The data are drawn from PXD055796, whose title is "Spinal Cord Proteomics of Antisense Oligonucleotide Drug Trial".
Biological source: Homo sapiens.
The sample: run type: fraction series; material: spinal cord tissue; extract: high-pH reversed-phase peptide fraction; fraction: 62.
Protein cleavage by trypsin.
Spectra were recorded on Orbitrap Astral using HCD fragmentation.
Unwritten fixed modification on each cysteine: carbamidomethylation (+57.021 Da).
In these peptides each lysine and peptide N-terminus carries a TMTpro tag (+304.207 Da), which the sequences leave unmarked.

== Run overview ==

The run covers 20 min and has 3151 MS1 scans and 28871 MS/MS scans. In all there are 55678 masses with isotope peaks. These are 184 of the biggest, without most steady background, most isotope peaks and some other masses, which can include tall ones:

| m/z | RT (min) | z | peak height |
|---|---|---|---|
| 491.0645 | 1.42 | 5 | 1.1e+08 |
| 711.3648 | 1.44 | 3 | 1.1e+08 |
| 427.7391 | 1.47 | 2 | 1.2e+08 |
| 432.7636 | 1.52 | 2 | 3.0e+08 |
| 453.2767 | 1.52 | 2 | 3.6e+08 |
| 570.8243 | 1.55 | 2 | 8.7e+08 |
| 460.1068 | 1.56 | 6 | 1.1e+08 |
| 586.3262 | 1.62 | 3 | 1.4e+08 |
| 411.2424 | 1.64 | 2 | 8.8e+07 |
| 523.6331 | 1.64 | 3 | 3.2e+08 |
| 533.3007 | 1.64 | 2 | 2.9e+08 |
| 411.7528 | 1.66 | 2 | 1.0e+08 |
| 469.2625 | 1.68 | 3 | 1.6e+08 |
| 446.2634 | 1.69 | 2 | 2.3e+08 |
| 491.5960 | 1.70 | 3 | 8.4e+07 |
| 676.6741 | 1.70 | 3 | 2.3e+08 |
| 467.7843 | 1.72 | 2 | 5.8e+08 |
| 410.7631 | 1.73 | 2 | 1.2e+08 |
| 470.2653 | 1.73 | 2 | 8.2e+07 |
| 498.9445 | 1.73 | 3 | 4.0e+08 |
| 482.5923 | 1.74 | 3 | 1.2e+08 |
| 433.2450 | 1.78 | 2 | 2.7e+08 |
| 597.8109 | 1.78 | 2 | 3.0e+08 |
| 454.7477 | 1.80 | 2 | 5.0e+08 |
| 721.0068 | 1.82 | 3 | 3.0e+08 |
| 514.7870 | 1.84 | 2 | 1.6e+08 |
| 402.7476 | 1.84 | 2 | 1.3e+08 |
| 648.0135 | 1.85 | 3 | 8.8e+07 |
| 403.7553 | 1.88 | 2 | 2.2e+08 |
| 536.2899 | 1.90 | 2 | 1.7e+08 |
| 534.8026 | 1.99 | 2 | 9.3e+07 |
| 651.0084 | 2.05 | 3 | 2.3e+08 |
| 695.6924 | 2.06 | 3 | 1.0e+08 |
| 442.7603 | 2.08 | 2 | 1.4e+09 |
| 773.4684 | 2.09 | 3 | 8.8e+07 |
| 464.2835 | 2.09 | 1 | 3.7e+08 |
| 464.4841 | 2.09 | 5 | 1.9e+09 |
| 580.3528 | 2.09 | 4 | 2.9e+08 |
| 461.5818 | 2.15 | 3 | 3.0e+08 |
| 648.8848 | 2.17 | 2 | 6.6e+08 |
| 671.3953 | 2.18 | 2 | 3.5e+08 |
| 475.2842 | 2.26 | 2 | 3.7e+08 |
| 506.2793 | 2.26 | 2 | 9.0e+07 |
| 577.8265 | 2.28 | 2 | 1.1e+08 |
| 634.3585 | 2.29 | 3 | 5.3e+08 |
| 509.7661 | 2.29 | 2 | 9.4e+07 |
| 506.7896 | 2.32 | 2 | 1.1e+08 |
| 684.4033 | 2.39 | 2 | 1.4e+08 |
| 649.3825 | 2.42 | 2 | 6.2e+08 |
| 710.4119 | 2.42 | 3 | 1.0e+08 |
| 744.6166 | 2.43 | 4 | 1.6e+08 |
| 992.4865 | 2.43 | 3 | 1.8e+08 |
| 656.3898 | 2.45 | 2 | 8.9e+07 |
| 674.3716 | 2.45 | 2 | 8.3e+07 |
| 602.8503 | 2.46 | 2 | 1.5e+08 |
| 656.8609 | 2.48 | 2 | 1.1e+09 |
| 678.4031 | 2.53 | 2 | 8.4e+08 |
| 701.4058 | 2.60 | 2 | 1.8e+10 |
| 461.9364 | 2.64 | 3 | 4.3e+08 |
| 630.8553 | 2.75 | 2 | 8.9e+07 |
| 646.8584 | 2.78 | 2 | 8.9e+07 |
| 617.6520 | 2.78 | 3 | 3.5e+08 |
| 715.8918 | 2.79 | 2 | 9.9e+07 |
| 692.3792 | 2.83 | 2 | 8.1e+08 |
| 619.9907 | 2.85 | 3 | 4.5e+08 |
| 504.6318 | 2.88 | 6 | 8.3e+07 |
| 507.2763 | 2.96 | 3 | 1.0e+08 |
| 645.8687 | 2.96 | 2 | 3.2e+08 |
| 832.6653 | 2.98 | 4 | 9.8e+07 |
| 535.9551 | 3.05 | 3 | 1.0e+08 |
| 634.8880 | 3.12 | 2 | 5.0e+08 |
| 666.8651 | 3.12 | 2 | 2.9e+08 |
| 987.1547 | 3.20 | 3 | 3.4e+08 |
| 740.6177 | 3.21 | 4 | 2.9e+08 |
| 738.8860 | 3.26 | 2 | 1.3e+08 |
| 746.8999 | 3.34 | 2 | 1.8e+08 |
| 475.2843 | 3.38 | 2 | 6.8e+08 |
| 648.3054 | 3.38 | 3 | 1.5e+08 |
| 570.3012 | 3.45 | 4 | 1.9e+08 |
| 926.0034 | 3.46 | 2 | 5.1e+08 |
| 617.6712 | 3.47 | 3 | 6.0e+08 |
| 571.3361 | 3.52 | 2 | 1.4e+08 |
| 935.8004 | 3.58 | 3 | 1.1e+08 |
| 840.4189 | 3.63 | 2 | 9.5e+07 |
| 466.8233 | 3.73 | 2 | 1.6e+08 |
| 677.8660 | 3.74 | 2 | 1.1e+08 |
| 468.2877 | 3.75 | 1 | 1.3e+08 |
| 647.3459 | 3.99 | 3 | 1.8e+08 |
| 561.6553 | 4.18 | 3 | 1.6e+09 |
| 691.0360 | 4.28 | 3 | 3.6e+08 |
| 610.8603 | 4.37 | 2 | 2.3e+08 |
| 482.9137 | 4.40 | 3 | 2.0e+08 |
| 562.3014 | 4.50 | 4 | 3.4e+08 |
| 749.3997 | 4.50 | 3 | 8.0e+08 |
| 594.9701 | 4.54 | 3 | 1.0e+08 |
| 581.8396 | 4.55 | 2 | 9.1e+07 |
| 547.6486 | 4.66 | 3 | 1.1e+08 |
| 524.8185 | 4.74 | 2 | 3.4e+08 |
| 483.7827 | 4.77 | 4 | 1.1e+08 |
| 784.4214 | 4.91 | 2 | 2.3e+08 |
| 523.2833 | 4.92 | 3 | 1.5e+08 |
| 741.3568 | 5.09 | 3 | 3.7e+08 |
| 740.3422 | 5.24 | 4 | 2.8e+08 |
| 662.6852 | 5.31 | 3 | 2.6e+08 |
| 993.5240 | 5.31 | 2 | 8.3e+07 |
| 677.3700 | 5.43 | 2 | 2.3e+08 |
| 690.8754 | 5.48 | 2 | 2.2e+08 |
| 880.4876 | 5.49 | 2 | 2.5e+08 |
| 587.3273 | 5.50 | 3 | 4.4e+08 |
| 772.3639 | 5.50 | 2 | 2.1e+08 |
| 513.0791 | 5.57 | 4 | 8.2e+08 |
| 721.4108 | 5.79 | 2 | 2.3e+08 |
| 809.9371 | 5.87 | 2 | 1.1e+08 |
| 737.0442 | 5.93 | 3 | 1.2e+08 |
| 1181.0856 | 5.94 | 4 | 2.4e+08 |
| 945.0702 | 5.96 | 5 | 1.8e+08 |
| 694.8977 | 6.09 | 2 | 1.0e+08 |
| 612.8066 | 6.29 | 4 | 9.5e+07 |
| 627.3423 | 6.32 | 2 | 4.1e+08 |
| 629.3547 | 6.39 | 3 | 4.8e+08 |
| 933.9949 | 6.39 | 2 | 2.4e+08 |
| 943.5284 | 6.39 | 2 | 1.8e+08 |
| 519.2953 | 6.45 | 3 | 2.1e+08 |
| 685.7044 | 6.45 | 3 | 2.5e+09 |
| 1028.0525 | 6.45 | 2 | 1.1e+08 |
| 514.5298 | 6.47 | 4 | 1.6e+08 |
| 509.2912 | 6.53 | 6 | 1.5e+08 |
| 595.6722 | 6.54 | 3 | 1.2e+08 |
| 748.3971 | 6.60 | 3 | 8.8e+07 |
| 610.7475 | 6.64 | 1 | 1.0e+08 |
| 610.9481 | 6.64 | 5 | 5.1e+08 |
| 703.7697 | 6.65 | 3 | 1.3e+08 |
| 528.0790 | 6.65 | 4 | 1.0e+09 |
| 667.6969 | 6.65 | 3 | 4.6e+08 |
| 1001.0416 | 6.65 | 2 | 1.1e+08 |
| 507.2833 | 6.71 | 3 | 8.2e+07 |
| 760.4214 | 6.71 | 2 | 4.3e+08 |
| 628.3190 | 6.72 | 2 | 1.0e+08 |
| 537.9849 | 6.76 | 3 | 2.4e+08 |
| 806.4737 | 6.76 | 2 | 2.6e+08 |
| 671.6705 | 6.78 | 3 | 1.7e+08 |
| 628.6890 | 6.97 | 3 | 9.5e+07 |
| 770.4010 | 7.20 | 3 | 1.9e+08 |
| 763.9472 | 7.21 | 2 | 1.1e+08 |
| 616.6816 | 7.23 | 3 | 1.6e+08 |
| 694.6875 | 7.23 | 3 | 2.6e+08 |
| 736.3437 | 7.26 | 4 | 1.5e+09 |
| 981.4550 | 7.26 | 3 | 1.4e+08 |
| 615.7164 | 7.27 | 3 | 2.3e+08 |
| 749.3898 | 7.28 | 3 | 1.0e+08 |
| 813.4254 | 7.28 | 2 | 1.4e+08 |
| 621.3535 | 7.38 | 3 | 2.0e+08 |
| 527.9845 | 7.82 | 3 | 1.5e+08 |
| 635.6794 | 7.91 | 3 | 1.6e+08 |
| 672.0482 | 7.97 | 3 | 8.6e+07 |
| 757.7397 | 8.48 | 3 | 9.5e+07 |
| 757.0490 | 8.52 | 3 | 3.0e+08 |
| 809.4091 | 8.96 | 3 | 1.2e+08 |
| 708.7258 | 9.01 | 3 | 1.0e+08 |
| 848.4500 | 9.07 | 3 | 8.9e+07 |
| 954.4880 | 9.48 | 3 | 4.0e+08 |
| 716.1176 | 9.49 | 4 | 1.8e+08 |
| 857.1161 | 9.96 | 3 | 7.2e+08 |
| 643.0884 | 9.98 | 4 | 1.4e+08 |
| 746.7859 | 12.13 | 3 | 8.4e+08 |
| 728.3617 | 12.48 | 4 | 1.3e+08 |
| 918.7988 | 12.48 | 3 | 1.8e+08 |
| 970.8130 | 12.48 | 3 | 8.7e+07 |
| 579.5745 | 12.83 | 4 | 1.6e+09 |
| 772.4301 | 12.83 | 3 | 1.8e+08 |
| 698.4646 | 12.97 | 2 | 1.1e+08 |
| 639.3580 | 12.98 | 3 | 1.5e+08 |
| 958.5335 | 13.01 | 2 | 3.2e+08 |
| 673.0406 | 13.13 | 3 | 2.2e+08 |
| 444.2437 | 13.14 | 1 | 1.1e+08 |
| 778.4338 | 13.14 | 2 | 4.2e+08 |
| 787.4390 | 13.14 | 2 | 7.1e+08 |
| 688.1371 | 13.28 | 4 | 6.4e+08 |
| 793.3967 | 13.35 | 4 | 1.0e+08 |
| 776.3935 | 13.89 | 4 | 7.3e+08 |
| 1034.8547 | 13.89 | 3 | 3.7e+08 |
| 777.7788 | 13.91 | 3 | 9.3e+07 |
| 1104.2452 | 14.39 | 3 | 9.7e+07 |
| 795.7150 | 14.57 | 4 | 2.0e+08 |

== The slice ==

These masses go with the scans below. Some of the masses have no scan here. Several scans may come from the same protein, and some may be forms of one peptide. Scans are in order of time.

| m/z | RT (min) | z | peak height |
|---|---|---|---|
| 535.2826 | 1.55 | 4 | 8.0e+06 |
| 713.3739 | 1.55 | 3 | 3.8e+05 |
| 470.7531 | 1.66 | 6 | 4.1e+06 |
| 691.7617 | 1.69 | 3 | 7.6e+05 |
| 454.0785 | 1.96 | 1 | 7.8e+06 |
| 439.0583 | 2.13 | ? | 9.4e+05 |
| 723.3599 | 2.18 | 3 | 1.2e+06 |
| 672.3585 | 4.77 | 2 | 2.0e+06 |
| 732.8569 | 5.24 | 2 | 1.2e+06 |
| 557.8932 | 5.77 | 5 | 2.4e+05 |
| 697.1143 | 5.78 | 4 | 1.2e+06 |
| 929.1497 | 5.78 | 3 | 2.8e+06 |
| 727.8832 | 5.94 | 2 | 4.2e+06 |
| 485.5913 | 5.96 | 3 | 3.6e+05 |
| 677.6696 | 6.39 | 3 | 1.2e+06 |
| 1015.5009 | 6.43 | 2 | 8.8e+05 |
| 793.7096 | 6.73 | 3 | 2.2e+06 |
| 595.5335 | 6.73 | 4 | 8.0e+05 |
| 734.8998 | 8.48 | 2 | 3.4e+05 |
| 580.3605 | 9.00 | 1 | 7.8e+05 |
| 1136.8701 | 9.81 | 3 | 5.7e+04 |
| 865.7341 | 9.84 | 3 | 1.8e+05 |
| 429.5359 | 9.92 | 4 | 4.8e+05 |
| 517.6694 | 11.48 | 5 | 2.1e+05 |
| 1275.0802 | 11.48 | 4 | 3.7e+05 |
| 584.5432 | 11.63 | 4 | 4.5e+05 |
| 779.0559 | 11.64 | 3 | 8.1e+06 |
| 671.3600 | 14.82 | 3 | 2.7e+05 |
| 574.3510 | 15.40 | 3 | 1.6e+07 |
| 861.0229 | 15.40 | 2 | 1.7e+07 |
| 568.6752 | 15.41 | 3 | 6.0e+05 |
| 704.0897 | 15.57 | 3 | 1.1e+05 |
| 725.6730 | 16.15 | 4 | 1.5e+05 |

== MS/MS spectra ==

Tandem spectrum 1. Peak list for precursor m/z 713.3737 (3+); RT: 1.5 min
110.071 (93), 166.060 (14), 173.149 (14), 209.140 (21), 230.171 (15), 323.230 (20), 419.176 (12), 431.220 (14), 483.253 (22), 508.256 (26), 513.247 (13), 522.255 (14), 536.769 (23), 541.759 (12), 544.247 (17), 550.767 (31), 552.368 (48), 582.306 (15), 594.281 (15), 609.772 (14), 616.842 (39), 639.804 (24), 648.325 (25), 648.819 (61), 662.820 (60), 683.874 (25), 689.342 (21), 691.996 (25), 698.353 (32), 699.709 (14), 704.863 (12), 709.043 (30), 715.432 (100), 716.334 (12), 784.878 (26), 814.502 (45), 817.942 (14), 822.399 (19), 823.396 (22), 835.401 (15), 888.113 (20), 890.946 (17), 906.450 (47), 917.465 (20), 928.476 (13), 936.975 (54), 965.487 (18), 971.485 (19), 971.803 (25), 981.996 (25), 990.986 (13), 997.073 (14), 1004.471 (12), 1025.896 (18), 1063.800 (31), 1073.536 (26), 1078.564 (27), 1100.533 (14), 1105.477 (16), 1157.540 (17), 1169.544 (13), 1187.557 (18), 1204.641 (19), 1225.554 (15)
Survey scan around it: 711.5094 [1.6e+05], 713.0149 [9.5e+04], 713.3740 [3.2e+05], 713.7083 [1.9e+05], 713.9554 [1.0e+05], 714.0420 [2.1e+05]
Identified fragments:
552.368 y2
715.432 y3
814.502 y4
616.842 y8^2+
906.450 b6
522.255 b7^2+
1100.533 b8
550.767 b8^2+
1187.557 b9
594.281 b9^2+
662.820 b10^2+
822.399 y12-H2O^2+
513.247 b7-H2O^2+
541.759 b8-H2O^2+
1169.544 b9-H2O
784.878 b12-H2O^2+
835.401 b13-H2O^2+
419.176 int. HGSH
110.071 imm(H)
Putative IDs:
#1 TAQEGDHGSHVYTK - secure

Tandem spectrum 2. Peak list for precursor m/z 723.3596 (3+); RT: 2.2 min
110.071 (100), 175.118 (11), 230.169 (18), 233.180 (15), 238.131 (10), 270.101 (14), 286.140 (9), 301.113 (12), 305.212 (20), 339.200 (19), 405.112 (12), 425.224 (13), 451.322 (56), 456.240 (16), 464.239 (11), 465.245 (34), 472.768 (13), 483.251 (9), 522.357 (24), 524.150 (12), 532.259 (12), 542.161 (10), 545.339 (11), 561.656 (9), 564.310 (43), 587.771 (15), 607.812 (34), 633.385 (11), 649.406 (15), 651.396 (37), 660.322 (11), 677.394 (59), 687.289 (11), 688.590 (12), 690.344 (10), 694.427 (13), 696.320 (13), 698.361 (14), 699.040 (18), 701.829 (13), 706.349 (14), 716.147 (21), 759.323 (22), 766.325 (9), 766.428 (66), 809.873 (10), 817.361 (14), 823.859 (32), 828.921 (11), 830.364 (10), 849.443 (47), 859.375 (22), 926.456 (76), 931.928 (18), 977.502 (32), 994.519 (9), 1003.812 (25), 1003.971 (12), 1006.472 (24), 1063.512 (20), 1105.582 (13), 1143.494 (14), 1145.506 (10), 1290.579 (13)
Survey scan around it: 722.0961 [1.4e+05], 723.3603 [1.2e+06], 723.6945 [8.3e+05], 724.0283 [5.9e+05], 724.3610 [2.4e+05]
Identified fragments:
451.322 y1
522.357 y2
651.396 y3
766.428 y4
926.456 y5
1063.512 y6
532.259 y6^2+
660.322 y8^2+
465.245 b1
564.310 b2
677.394 b3
849.443 b5
977.502 b6
701.829 b9^2+
823.859 b11^2+
859.375 b12^2+
633.385 y3-H2O
587.771 y7-NH3^2+
649.406 a3
286.140 int. LGD
301.113 int. GDQ
542.161 int. HCDE
110.071 imm(H)
305.212 tag ion
Putative IDs:
#1 CVLGDQQHCDEAK - secure

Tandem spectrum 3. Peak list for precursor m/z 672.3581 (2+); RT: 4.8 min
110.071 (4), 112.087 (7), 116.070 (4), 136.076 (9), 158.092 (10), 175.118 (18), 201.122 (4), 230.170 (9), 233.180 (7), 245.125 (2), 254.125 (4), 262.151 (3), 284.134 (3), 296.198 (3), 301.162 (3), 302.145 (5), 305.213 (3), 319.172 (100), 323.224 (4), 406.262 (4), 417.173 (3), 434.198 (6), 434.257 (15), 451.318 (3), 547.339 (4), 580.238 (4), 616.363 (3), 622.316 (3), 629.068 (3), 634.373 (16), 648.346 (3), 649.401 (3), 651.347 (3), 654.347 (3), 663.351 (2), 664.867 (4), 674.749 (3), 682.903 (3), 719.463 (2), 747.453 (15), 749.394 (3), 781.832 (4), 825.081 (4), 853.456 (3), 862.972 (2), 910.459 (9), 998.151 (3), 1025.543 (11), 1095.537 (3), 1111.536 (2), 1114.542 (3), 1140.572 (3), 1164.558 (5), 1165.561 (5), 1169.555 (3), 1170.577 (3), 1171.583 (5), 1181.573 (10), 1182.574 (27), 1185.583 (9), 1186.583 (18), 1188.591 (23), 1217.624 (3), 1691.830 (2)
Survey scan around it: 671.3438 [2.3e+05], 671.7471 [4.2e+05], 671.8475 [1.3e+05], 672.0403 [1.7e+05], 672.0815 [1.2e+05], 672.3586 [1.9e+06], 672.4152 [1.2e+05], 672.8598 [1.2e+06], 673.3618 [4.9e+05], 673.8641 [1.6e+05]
Identified fragments:
175.118 y1
262.151 y2
319.172 y3
434.198 y4
910.459 y8
434.257 b1
547.339 b2
634.373 b3
747.453 b4
1025.543 b6
158.092 y1-NH3
245.125 y2-NH3
301.162 y3-H2O
302.145 y3-NH3
417.173 y4-NH3
580.238 y5-NH3
616.363 b3-H2O
406.262 a1
719.463 a4
663.351 parent-H2O^2+
201.122 int. LS
112.087 imm(R-NH3)
136.076 imm(Y)
305.213 tag ion
Putative IDs:
#1 ELSLYDGSR - secure

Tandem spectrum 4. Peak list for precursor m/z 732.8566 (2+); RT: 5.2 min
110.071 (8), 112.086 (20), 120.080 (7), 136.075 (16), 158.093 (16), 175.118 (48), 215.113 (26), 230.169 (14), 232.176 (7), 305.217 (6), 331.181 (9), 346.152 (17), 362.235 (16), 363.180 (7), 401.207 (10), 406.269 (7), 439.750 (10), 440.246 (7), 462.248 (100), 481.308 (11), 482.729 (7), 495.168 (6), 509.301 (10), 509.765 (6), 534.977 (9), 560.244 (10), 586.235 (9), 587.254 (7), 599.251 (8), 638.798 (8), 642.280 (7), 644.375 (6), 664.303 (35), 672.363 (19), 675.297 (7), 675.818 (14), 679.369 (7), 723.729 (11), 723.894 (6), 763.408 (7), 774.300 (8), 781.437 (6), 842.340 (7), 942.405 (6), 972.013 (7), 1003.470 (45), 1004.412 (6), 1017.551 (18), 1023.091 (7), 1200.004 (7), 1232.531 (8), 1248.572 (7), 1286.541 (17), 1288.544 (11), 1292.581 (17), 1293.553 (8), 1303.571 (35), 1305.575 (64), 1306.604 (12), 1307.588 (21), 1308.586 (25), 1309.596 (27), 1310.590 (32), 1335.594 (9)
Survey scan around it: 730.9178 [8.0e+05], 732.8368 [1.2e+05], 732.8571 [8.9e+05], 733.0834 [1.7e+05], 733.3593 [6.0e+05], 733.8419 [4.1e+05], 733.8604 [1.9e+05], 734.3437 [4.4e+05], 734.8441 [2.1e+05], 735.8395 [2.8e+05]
Identified fragments:
175.118 y1
363.180 y3
462.248 y4
664.303 y6
362.235 b1
509.301 b2
672.363 b3
1003.470 b6
158.093 y1-NH3
215.113 y2-NH3
346.152 y3-NH3
560.244 y5-NH3
481.308 a2
644.375 a3
495.168 int. YESD
112.086 imm(R-NH3)
120.080 imm(F)
136.075 imm(Y)
Putative IDs:
#1 GFYESDVMGR - secure

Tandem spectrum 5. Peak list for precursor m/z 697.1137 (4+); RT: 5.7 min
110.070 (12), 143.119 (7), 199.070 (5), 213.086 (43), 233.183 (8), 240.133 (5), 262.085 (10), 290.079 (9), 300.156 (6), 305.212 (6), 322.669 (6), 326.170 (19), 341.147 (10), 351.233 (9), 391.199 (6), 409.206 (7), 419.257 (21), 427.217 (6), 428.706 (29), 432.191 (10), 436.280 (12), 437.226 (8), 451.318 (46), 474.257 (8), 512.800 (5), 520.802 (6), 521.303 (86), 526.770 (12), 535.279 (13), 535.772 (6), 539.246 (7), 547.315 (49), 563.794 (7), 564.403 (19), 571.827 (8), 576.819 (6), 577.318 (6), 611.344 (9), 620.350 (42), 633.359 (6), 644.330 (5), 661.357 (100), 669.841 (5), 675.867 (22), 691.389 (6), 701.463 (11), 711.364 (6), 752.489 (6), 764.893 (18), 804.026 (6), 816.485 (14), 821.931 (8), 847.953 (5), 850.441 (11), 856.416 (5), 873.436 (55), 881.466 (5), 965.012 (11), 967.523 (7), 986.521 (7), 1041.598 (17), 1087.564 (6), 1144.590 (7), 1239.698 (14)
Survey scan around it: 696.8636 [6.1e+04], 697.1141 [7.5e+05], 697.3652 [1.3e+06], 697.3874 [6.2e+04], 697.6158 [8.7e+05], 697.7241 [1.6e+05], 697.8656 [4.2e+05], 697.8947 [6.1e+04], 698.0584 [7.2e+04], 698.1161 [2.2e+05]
Identified fragments:
451.318 y1
564.403 y2
701.463 y3
351.233 y3^2+
816.485 y4
1041.598 y6
521.303 y6^2+
571.827 y7^2+
1239.698 y8
620.350 y8^2+
764.893 y10^2+
419.257 b1
547.315 b2
661.357 b3
873.436 b5
986.521 b6
1087.564 b7
1144.590 b8
611.344 y8-H2O^2+
675.867 y9-H2O^2+
644.330 b3-NH3
856.416 b5-NH3
633.359 a3
213.086 int. PD
262.085 int. CE-CO
290.079 int. CE
326.170 int. PDL
341.147 int. PQD
427.217 int. PDLT
432.191 int. TGLC
539.246 int. PTPQD
110.070 imm(H)
305.212 tag ion
Putative IDs:
#1 NQNPDLTGLCEPTPQDHIK - secure

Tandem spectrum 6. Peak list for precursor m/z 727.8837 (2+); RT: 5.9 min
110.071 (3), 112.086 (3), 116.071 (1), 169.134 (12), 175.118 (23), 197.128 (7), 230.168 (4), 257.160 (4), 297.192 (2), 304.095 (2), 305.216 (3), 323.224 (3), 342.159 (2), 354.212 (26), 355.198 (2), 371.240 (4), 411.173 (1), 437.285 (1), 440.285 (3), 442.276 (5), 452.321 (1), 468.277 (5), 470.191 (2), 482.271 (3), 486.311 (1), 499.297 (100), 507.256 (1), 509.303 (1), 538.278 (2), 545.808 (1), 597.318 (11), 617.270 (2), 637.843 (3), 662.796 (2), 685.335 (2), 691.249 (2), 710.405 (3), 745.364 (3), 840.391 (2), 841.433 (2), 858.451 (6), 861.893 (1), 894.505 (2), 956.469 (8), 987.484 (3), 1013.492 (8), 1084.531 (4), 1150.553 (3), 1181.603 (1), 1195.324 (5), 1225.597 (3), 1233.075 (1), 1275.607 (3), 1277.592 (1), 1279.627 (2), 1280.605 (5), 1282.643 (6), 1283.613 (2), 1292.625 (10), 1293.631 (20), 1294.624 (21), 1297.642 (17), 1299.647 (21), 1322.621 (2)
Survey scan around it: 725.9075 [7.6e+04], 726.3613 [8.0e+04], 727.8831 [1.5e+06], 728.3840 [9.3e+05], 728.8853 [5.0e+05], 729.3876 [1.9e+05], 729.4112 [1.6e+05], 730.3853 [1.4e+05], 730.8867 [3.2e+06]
Identified fragments:
175.118 y1
371.240 y3
442.276 y4
499.297 y5
745.364 y7
858.451 y8
987.484 y9
468.277 b1
597.318 b2
710.405 b3
841.433 b4
956.469 b5
1013.492 b6
1084.531 b7
257.160 y2-NH3
354.212 y3-NH3
482.271 y5-NH3
440.285 a1
169.134 int. PV-CO
197.128 int. PV
304.095 int. MDG
112.086 imm(R-NH3)
305.216 tag ion
Putative IDs:
#1 YEIMDGAPVR - secure

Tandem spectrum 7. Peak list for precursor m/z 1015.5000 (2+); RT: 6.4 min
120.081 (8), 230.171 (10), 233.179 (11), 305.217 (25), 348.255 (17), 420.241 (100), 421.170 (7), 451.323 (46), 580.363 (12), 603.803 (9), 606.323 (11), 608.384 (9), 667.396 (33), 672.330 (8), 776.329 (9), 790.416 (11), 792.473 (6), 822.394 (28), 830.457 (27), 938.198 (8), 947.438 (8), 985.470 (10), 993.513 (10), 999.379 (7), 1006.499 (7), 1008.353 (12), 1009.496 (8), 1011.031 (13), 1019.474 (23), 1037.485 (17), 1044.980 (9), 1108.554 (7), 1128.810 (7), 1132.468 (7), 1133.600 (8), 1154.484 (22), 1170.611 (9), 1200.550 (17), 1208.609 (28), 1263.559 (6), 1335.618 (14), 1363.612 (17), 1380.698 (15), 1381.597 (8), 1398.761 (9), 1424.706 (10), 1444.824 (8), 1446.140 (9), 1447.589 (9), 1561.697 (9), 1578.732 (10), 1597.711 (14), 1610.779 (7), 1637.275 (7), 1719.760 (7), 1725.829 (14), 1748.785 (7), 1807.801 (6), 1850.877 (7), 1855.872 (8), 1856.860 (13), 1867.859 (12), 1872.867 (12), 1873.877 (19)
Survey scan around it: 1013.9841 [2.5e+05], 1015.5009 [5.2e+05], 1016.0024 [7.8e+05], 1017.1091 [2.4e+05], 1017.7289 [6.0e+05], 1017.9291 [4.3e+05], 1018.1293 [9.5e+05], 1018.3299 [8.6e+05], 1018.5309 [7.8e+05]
Identified fragments:
451.323 y1
580.363 y2
667.396 y3
830.457 y4
993.513 y5
1208.609 y7
1610.779 y10
420.241 b1
606.323 b2
822.394 b4
1037.485 b6
1200.550 b7
1363.612 b8
1019.474 b6-H2O
1009.496 a6
1335.618 a8
1006.499 parent-H2O^2+
305.217 tag ion
Putative IDs:
#1 DWTDTNYYSEK - secure

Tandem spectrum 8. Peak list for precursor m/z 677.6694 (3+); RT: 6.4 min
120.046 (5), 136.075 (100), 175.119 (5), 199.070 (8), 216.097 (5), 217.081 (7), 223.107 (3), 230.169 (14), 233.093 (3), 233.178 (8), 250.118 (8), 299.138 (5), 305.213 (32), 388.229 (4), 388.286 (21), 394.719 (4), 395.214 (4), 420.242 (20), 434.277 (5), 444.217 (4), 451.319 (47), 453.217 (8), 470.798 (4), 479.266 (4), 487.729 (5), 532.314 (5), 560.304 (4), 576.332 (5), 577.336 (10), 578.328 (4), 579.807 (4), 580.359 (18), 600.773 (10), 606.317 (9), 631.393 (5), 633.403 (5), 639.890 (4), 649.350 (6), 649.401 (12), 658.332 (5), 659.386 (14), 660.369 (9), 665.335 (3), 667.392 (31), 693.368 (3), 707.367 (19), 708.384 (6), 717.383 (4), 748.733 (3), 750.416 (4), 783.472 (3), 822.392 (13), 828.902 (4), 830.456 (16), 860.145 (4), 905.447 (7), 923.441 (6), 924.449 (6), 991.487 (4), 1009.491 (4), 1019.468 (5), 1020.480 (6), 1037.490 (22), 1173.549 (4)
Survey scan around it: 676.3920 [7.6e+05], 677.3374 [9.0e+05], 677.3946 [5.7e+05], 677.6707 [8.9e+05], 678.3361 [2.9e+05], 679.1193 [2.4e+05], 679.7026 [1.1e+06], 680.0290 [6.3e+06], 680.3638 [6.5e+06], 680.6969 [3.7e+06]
Identified fragments:
451.319 y1
580.359 y2
667.392 y3
830.456 y4
420.242 b1
606.317 b2
707.367 b3
822.392 b4
923.441 b5
1037.490 b6
1019.468 b6-H2O
578.328 a2
1009.491 a6
199.070 int. TD-H2O
216.097 int. TN
217.081 int. TD
136.075 imm(Y)
305.213 tag ion
924.449 b5 13C
1020.480 b6-H2O 13C
Putative IDs:
#1 DWTDTNYYSEK picked at isotope +1 - secure

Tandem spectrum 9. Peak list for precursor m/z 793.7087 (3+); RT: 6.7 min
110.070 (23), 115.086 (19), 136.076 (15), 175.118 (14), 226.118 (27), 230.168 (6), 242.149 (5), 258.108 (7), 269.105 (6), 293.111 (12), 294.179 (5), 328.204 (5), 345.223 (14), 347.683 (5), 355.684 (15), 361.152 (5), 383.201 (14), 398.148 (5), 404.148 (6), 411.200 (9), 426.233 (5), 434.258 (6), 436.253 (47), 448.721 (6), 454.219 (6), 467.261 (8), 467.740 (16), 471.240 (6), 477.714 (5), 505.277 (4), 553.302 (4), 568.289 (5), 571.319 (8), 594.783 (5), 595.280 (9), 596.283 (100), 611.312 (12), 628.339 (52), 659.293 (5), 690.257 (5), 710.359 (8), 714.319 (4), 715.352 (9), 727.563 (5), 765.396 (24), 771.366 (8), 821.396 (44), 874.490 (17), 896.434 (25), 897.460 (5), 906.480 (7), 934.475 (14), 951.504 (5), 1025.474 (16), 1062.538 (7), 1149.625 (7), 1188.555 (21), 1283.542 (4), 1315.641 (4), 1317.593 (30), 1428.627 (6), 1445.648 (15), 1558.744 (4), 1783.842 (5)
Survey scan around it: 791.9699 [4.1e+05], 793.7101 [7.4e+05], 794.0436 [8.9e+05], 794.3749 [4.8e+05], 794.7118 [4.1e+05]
Identified fragments:
175.118 y1
345.223 y3
571.319 y5
628.339 y6
765.396 y7
383.201 y7^2+
896.434 y8
448.721 y8^2+
1025.474 y9
1188.555 y10
594.783 y10^2+
1317.593 y11
659.293 y11^2+
1445.648 y12
1558.744 y13
1783.842 y15
595.280 y15^3+
436.253 b1
596.283 b2
821.396 b4
934.475 b5
1062.538 b6
553.302 y5-H2O
611.312 y6-NH3
1428.627 y12-NH3
714.319 y12-H2O^2+
771.366 y13-NH3^2+
568.289 a2
906.480 a5
226.118 int. PQ
242.149 int. QL
258.108 int. QQ[Deamidated]
269.105 int. MH
293.111 int. Q[Deamidated]Y
398.148 int. EMH
467.261 int. PQLQ
110.070 imm(H)
136.076 imm(Y)
Putative IDs:
#1 MCPQLQQ[Deamidated]YEMHGPEGLR - secure

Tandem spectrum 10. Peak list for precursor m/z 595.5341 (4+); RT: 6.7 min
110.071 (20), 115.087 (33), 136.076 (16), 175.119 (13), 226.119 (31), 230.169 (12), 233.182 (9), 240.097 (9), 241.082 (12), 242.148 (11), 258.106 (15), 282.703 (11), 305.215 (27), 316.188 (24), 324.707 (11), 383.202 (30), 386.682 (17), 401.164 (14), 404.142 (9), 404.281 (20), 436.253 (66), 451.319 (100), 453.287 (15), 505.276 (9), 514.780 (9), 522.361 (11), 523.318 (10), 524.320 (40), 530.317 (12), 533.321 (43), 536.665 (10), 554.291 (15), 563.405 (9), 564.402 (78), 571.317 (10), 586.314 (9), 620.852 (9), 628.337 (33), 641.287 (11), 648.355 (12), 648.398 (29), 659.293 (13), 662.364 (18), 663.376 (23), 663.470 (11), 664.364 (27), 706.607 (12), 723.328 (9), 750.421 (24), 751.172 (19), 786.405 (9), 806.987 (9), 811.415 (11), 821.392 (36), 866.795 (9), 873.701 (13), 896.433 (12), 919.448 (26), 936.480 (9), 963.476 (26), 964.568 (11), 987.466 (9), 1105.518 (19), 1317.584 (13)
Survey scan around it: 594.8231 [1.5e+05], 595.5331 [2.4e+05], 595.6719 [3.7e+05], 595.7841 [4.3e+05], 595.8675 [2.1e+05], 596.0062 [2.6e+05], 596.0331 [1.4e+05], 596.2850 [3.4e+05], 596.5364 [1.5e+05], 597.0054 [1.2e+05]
Same neutral mass as scan 9, in a different charge state and at about the same time. The peaks in common include that scan's b4, y1, y5, y6, y7^2+, y8, y11 and y11^2+.
Identified fragments:
175.119 y1
571.317 y5
628.337 y6
383.202 y7^2+
896.433 y8
1317.584 y11
659.293 y11^2+
723.328 y12^2+
436.253 b1
821.392 b4
554.291 y5-NH3
110.071 imm(H)
136.076 imm(Y)
305.215 tag ion
Putative IDs:
#1 MCPQLQQ[Deamidated]YEMHGPEGLR - probable

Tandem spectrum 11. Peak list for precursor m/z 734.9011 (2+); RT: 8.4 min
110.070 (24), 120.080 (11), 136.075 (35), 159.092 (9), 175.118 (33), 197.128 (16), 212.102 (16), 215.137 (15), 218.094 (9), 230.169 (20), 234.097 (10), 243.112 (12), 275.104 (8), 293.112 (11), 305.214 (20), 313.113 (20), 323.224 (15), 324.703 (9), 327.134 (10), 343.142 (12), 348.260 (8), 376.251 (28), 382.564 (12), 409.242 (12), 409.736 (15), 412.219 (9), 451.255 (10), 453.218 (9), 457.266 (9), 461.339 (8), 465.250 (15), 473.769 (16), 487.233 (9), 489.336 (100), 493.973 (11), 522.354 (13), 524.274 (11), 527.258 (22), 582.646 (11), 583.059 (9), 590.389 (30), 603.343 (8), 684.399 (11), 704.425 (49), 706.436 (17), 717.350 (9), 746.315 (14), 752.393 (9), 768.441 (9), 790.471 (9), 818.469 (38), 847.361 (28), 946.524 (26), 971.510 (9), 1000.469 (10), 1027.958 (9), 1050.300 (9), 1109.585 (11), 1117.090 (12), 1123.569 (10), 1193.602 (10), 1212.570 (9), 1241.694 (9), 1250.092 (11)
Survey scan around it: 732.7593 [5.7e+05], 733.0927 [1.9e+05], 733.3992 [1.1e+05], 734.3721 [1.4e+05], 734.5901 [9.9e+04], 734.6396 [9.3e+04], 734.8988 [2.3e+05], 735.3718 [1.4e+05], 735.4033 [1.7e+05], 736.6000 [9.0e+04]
Identified fragments:
376.251 b1
489.336 b2
704.425 b4
818.469 b5
946.524 b6
1109.585 b7
348.260 a1
461.339 a2
790.471 a5
136.075 imm(Y)
305.214 tag ion
Putative IDs:
#1 AITNNQYEIV - secure

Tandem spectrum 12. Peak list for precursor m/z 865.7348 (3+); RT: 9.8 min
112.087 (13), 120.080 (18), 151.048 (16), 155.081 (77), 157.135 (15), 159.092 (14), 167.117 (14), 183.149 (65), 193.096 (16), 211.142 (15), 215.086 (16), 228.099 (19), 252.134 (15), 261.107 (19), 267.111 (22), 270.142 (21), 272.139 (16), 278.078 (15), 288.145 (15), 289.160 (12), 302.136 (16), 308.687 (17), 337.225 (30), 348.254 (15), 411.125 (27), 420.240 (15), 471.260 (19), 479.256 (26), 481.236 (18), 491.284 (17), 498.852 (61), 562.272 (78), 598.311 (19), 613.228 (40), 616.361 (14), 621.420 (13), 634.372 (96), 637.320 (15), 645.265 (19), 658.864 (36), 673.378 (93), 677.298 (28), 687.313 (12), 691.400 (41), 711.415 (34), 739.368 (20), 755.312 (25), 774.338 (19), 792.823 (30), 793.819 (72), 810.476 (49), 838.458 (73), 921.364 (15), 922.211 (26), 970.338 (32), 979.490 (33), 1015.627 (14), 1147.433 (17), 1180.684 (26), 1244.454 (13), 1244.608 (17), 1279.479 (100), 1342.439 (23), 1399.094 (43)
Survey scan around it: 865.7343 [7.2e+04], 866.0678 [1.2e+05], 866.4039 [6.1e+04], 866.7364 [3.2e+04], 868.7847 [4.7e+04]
Identified fragments:
289.160 y2
562.272 y4
677.298 y5
921.364 y7
1279.479 y10
420.240 b1
634.372 b3
691.400 b4
838.458 b5
272.139 y2-NH3
1147.433 y9-NH3
793.819 y13-NH3^2+
616.361 b3-H2O
673.378 b4-H2O
252.134 int. PGP
479.256 int. PGPLN
112.087 imm(R-NH3)
120.080 imm(F)
Putative IDs:
#1 DLTGFPGPLNDQDN[Deamidated]EDCINR - favoured

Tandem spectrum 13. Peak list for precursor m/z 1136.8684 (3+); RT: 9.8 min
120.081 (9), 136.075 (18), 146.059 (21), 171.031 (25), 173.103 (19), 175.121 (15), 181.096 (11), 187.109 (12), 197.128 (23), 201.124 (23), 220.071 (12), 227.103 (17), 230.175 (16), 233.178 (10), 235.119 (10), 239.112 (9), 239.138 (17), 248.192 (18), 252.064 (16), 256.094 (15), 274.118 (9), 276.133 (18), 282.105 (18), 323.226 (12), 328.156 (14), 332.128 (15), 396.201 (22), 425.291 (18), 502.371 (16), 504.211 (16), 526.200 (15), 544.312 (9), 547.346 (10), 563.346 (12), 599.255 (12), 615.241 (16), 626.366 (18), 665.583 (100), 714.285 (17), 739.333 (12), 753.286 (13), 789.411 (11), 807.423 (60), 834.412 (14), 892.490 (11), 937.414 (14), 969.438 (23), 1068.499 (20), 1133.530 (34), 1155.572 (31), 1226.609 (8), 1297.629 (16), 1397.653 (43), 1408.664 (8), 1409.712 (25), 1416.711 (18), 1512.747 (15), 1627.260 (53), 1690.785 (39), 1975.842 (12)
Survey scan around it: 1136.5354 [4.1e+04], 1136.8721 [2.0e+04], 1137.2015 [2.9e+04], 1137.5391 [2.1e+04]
Identified fragments:
175.121 y1
599.255 y4
714.285 y5
969.438 y8
1690.785 y14
547.346 b2
807.423 b4
1155.572 b7
1226.609 b8
1297.629 b9
834.412 y7-CH4SO
1512.747 y13-CH4SO
789.411 b4-H2O
1408.664 b10-NH3
504.211 int. YENP
136.075 imm(Y)
Putative IDs:
#1 EIEMYQGAAQYENPPHIYALADNM[Oxidation]YR picked at isotope +1 - probable

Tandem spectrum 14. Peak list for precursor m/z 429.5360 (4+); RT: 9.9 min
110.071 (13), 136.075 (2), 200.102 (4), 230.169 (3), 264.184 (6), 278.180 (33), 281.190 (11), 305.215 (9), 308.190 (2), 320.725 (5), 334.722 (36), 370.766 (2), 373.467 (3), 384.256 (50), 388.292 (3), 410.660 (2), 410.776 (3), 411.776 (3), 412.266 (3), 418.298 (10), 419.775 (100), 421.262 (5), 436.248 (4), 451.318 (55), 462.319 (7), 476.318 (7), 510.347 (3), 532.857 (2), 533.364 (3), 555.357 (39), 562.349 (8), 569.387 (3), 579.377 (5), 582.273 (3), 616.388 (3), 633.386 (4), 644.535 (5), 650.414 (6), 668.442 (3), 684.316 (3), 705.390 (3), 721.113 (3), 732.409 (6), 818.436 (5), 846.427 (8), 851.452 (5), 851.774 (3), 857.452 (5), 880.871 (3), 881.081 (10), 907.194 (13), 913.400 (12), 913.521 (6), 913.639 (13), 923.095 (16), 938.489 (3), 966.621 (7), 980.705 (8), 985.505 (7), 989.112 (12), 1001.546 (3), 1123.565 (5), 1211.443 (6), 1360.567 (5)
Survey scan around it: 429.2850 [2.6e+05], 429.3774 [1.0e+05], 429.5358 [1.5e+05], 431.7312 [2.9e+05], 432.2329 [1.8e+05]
Identified fragments:
451.318 y1
579.377 y2
650.414 y3
418.298 b1
555.357 b2
278.180 b2^2+
668.442 b3
334.722 b3^2+
384.256 b4^2+
419.775 b5^2+
476.318 b6^2+
532.857 b7^2+
562.349 y2-NH3
633.386 y3-NH3
410.776 b5-H2O^2+
200.102 int. AQ
110.071 imm(H)
305.215 tag ion
Putative IDs:
#1 LHIVALIAQK picked at isotope +1 - secure

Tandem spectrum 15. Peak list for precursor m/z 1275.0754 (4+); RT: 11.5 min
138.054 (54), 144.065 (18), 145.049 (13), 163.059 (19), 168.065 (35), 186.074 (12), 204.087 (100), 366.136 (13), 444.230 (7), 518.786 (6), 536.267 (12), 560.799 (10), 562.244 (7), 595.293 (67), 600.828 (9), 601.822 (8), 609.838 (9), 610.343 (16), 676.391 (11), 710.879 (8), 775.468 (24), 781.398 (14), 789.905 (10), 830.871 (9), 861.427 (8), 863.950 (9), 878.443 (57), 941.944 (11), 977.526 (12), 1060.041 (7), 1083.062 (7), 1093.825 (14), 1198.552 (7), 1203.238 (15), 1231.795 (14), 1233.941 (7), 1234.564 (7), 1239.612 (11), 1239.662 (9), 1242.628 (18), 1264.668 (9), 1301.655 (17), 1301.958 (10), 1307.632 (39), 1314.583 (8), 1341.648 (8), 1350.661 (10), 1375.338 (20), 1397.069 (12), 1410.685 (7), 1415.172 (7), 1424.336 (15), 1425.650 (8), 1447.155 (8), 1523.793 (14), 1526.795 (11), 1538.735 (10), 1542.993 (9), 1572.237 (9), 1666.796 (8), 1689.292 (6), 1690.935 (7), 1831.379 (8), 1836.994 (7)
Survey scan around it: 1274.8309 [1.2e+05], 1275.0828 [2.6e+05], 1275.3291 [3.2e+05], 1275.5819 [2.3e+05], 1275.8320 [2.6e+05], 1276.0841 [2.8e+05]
Identified fragments:
595.293 y5
781.398 y7
878.443 y8
977.526 y9
1666.796 y15
1341.648 y25^2+
1415.172 y26^2+
676.391 b4
775.468 b5
1523.793 b12
1836.994 b15
861.427 y8-NH3
138.054 HexNAc fragment
144.065 HexNAc fragment
168.065 HexNAc-2H2O
186.074 HexNAc-H2O
204.087 HexNAc
366.136 HexHexNAc
1307.632 Y1^3+
1375.338 Y2^3+
Putative IDs:
#1 SLGNVN[Glycan:HexNAc2Hex6]FTVSAEALESQELCGTEVPSVPEHGR picked at isotope +1 - probable

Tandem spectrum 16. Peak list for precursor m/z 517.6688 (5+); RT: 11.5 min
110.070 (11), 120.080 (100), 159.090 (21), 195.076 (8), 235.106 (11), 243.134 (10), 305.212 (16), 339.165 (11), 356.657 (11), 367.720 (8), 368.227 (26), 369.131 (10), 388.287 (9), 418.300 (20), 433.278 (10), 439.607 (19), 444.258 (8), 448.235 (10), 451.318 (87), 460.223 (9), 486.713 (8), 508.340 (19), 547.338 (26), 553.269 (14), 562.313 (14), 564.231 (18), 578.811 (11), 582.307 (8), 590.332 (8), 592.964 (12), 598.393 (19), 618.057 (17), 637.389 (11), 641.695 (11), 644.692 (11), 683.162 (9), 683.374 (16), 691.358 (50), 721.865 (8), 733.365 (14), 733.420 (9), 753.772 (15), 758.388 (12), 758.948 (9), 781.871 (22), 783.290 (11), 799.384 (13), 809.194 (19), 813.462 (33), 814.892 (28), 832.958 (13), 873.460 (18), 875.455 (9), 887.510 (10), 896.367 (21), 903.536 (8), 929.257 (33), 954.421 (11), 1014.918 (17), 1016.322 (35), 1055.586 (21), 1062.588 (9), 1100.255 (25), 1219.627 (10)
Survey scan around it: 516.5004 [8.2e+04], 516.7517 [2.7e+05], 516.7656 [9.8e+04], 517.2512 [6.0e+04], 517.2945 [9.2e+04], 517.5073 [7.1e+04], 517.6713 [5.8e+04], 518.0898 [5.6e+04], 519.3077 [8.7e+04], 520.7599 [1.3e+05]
Identified fragments:
451.318 y1
598.393 y2
418.300 b1
547.338 b2
733.420 b3
1062.588 b6
721.865 b9^2+
814.892 b11^2+
110.070 imm(H)
120.080 imm(F)
159.090 imm(W)
305.212 tag ion
Putative IDs:
#1 IEWLESHQDADIEDFK picked at isotope +1 - secure

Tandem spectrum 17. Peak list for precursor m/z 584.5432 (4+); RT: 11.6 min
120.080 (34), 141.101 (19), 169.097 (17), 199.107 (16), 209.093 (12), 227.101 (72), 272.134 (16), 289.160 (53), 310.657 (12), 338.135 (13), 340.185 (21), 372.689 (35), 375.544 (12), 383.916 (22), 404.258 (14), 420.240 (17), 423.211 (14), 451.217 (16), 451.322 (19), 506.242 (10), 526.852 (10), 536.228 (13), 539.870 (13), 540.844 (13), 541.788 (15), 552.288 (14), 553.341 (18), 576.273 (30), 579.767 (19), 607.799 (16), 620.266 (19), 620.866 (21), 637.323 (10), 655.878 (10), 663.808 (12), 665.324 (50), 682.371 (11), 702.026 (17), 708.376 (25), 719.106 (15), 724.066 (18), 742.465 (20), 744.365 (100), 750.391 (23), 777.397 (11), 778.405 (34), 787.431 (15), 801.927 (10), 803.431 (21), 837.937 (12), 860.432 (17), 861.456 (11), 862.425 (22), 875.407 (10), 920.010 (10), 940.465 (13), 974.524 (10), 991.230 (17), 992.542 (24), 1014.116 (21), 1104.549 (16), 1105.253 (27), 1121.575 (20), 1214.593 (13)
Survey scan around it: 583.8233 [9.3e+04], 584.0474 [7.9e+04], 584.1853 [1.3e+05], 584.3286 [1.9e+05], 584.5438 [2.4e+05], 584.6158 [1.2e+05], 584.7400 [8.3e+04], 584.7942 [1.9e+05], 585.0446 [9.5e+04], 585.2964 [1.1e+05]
Identified fragments:
289.160 y2
576.273 y5
744.365 y7
372.689 y7^2+
875.407 y8
1214.593 y11
607.799 y11^2+
420.240 b1
665.324 b3
778.405 b4
992.542 b6
1121.575 b7
272.134 y2-NH3
663.808 y12-NH3^2+
861.456 b5-H2O
862.425 b5-NH3
974.524 b6-H2O
1104.549 b7-NH3
637.323 a3
340.185 int. LEP
Putative IDs:
#1 DMNLTLEPEIMPAATDNR - secure

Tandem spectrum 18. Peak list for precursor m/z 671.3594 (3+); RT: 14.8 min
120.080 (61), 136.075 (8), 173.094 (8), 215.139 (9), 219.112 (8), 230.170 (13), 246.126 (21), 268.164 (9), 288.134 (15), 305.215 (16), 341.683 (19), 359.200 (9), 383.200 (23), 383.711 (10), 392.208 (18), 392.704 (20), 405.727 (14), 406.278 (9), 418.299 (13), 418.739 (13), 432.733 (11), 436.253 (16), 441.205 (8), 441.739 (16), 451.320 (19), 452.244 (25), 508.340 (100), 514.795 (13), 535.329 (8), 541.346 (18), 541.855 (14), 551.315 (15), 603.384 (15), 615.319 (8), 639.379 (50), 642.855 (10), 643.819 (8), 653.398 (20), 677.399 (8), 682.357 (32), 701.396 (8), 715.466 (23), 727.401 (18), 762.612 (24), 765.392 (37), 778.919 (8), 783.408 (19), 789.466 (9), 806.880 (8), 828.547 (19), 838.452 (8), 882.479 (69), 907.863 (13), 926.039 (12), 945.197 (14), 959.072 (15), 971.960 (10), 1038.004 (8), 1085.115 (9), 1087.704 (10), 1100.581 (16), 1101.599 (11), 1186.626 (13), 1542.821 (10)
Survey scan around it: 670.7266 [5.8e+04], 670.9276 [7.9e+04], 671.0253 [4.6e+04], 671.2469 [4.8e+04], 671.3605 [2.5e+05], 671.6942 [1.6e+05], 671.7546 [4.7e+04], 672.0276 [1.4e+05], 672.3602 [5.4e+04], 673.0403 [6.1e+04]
Identified fragments:
451.320 y1
508.340 y2
639.379 y3
436.253 b1
535.329 b2
682.357 b3
783.408 b4
882.479 b5
1100.581 b7
765.392 b4-H2O
120.080 imm(F)
305.215 tag ion
Putative IDs:
#1 MVM[Oxidation]TVFACLMGK - favoured
#2 M[Oxidation]VMTVFACLMGK - outside chance
Positional isomers that this scan does not fully resolve.

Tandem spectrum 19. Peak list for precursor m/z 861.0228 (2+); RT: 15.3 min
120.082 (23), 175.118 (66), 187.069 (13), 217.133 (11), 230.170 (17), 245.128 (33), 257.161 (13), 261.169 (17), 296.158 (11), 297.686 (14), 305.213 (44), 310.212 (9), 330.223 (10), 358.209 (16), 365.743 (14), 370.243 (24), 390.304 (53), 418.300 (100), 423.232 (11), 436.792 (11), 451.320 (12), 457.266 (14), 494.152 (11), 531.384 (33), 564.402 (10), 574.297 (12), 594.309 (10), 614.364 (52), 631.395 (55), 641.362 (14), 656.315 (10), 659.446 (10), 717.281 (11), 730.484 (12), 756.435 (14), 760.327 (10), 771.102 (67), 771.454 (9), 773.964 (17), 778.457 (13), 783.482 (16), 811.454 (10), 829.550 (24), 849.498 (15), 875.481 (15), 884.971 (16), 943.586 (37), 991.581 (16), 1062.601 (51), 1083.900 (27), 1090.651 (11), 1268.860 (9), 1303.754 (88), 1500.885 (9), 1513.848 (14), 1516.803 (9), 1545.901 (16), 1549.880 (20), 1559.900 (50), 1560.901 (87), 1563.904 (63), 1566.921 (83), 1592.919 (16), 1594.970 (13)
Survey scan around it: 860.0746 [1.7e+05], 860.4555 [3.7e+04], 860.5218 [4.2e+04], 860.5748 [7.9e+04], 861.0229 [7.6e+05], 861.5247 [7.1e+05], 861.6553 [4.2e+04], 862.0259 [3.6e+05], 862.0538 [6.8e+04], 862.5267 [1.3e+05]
Identified fragments:
175.118 y1
631.395 y5
778.457 y6
991.581 y8
1062.601 y9
1303.754 y11
418.300 b1
531.384 b2
659.446 b3
730.484 b4
829.550 b5
943.586 b6
1090.651 b7
257.161 y2-NH3
370.243 y3-NH3
614.364 y5-NH3
875.481 y7-NH3
390.304 a1
217.133 int. FP-CO
245.128 int. FP
120.082 imm(F)
305.213 tag ion
Putative IDs:
#1 ILQAVNFPFLVR - secure

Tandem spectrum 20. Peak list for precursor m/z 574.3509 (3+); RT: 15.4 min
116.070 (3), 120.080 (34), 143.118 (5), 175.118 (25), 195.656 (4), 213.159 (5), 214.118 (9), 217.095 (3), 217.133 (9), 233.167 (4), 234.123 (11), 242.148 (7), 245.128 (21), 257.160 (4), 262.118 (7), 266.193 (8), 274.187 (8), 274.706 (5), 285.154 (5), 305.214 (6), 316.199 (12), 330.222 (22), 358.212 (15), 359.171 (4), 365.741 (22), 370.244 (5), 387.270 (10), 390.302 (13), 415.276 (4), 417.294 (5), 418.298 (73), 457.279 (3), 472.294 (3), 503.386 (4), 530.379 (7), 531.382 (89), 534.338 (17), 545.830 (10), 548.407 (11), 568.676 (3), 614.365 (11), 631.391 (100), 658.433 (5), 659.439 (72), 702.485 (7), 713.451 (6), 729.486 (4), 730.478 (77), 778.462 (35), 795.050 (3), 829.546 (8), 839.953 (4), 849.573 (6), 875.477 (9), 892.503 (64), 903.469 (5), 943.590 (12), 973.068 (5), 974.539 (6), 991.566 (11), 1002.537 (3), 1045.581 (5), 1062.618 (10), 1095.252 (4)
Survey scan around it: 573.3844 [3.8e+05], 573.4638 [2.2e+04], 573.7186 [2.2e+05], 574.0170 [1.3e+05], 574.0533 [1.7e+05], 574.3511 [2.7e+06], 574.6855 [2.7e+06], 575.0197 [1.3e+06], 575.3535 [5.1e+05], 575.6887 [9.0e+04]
The same neutral mass as scan 19, in a different charge state and at about the same time. Recurring here: scan 19's b4, b5, b6, y1, y5, y6, y8 and y9.
Identified fragments:
175.118 y1
274.187 y2
387.270 y3
534.338 y4
631.391 y5
316.199 y5^2+
778.462 y6
892.503 y7
991.566 y8
1062.618 y9
418.298 b1
531.382 b2
659.439 b3
730.478 b4
829.546 b5
943.590 b6
257.160 y2-NH3
370.244 y3-NH3
614.365 y5-NH3
875.477 y7-NH3
974.539 y8-NH3
1045.581 y9-NH3
713.451 b4-NH3
390.302 a1
503.386 a2
702.485 a4
568.676 parent-NH3^3+
213.159 int. LV
214.118 int. VN
217.133 int. FP-CO
234.123 int. NF-CO
242.148 int. LQ
245.128 int. FP
262.118 int. NF
285.154 int. AVN
358.212 int. PFL
359.171 int. NFP
457.279 int. PFLV
120.080 imm(F)
305.214 tag ion
Putative IDs:
#1 ILQAVNFPFLVR - secure

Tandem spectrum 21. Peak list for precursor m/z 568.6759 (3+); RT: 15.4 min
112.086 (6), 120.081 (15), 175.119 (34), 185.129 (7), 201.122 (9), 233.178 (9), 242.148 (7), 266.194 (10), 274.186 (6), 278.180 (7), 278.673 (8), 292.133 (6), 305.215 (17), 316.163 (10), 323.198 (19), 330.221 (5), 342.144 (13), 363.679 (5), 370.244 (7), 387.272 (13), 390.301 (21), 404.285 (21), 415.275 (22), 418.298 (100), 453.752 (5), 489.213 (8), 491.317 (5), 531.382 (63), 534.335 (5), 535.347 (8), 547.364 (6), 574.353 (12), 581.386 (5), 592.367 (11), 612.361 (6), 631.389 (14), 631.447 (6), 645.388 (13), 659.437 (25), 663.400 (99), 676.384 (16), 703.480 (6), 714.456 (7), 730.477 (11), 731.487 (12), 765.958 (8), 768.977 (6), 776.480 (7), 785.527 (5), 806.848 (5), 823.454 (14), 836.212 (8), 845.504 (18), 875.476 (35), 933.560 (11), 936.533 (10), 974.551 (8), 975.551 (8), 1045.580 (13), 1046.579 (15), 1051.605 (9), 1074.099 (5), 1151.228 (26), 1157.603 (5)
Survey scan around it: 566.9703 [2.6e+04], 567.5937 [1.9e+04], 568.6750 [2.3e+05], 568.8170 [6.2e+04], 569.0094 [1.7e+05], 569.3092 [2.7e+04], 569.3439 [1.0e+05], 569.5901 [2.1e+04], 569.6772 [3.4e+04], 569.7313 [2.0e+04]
Relative to scan 20, the neutral mass is about 17.03 Da lighter. Shared peaks include scan 20's b2, b3, b4, y1, y2, y3, y4 and y5. Moved by the same mass: that scan's y7 to 875.476, y8 to 974.551, y9 to 1045.580.
Identified fragments:
175.119 y1
274.186 y2
387.272 y3
534.335 y4
631.389 y5
875.476 y7
974.551 y8
1045.580 y9
418.298 b1
531.382 b2
659.437 b3
730.477 b4
370.244 y3-NH3
390.301 a1
631.447 a3
242.148 int. LQ
342.144 int. N[Ammonia-loss]FP
489.213 int. N[Ammonia-loss]FPF
112.086 imm(R-NH3)
120.081 imm(F)
305.215 tag ion
975.551 y8 13C
1046.579 y9 13C
Putative IDs:
#1 ILQAVN[Ammonia-loss]FPFLVR - favoured

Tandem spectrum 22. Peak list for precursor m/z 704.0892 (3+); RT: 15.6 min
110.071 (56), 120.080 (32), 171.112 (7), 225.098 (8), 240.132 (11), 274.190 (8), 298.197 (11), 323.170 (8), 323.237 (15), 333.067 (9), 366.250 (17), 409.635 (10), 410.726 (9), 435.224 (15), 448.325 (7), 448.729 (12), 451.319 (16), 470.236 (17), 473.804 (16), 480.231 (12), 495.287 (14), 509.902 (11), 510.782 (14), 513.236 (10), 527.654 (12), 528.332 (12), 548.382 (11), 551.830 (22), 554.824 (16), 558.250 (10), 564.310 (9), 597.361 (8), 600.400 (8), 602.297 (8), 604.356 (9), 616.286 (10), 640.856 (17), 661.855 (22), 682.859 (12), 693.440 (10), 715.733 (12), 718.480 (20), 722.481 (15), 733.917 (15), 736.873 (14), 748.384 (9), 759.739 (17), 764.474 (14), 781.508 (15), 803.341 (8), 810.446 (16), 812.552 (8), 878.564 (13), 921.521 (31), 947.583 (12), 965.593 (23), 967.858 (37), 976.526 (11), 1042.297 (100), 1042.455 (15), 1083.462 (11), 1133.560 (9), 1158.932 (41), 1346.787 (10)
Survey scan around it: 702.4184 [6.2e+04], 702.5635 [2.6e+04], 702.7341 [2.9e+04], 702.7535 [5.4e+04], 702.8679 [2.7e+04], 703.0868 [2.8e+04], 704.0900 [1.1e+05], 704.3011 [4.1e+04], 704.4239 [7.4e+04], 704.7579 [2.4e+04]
Identified fragments:
451.319 y1
693.440 y3
764.474 y4
878.564 b5
965.593 b6
551.830 b7^2+
1346.787 b9
274.190 y2-NH3^2+
600.400 b3-H2O
947.583 b6-H2O
110.071 imm(H)
120.080 imm(F)
Putative IDs:
#1 LSLIFSHMLAELK - uncertain
#2 LSLIFSHMLAEIK - outside chance
Mass alone cannot separate the I and L versions.

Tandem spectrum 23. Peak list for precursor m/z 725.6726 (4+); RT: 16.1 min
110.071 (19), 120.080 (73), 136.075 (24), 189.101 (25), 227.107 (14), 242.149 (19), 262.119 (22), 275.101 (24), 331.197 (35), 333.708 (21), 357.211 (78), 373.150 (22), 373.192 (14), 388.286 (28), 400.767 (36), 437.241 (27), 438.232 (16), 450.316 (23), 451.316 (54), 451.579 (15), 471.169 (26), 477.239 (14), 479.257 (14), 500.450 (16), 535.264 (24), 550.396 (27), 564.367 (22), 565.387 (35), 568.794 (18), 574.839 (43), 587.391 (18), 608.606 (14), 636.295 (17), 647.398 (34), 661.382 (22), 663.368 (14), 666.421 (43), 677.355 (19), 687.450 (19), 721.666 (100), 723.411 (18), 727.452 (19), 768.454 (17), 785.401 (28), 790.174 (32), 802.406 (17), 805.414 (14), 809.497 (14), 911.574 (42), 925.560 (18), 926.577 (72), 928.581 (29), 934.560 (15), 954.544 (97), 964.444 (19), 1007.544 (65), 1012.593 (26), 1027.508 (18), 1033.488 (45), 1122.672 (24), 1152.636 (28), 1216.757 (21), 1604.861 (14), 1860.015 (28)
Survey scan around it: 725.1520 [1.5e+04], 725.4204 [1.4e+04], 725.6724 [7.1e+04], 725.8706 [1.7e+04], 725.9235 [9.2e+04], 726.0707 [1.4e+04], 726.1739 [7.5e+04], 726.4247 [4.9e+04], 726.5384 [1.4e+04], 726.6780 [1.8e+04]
Identified fragments:
451.316 y1
550.396 y2
687.450 y3
400.767 y4^2+
928.581 y5
666.421 b3
926.577 b5
911.574 y5-NH3
1860.015 y13-NH3
373.192 int. IMQ
437.241 int. PLPE
110.071 imm(H)
120.080 imm(F)
Putative IDs:
#1 LFTFLPLPEIDHIMQLHVK - probable

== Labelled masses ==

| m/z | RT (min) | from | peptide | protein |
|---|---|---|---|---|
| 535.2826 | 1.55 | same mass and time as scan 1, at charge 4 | TAQEGDHGSHVYTK | A2M |
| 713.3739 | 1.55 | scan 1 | TAQEGDHGSHVYTK | A2M |
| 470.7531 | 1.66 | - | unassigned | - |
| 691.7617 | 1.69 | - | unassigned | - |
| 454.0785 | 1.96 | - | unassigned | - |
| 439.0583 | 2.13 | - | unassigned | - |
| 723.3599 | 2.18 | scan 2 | CVLGDQQHCDEAK | RPL10A |
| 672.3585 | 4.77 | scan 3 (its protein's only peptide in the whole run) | ELSLYDGSR | VWA8 (rests on one peptide) |
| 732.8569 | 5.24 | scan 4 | GFYESDVMGR | A2M |
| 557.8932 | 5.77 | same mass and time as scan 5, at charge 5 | NQNPDLTGLCEPTPQDHIK | CBL |
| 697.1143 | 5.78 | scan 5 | NQNPDLTGLCEPTPQDHIK | CBL |
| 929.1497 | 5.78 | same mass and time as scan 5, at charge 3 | NQNPDLTGLCEPTPQDHIK | CBL |
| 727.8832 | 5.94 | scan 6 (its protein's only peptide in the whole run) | YEIMDGAPVR | VPS26B (rests on one peptide) |
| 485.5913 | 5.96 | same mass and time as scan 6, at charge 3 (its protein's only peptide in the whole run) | YEIMDGAPVR | VPS26B (rests on one peptide) |
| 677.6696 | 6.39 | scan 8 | DWTDTNYYSEK picked at isotope +1 | TSPAN6 |
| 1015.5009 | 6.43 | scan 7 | DWTDTNYYSEK | TSPAN6 |
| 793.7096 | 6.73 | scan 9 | MCPQLQQ[Deamidated]YEMHGPEGLR | A2M |
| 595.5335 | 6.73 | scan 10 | MCPQLQQ[Deamidated]YEMHGPEGLR | A2M |
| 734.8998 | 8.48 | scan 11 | AITNNQYEIV | TSPAN6 |
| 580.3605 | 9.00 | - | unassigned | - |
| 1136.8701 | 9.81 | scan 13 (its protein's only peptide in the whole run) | EIEMYQGAAQYENPPHIYALADNM[Oxidation]YR picked at isotope +1 | MYO1E (rests on one peptide) |
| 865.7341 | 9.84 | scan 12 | DLTGFPGPLNDQDN[Deamidated]EDCINR (uncertain) | A2M, if the peptide is right |
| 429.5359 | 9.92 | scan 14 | LHIVALIAQK picked at isotope +1 | CKAP5 |
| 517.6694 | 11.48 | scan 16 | IEWLESHQDADIEDFK picked at isotope +1 | HSPA5 |
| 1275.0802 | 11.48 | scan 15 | SLGNVN[Glycan:HexNAc2Hex6]FTVSAEALESQELCGTEVPSVPEHGR picked at isotope +1 | A2M |
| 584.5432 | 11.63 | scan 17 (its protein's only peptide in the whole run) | DMNLTLEPEIMPAATDNR | ACY1 (rests on one peptide) |
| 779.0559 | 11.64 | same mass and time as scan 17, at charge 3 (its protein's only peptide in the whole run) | DMNLTLEPEIMPAATDNR | ACY1 (rests on one peptide) |
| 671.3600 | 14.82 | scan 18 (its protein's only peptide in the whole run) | MVM[Oxidation]TVFACLMGK (site uncertain) | PLS1 (or a close relative) (rests on one peptide) |
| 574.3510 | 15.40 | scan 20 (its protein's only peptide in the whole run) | ILQAVNFPFLVR | PRKACB (rests on one peptide) |
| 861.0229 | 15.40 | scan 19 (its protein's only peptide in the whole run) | ILQAVNFPFLVR | PRKACB (rests on one peptide) |
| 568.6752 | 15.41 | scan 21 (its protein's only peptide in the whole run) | ILQAVN[Ammonia-loss]FPFLVR (uncertain) | PRKACB, if the peptide is right (rests on one peptide) |
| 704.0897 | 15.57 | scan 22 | LSLIFSHMLAELK (I or L uncertain) | CBL (or a close relative) |
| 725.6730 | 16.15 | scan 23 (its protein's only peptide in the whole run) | LFTFLPLPEIDHIMQLHVK | YARS2 (rests on one peptide) |

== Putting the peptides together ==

- Scans 1, 4, 9, 10 and 15: 4 peptides of Alpha-2-macroglobulin (A2M, P01023). These scans cover residues 688-704, 706-715, 864-895 and 1134-1147 of its 1474 residues. Scan 12 may belong here too.
- Scans 5 and 22: 2 peptides of E3 ubiquitin-protein ligase CBL (CBL, P22681). These scans cover residues 154-166 and 344-362 of its 906 residues. 1 of the peptides could also come from a close relative.
- Scans 7, 8 and 11: 2 peptides of Tetraspanin-6 (TSPAN6, O43657). These scans cover residues 161-171 and 236-245 of its 245 residues.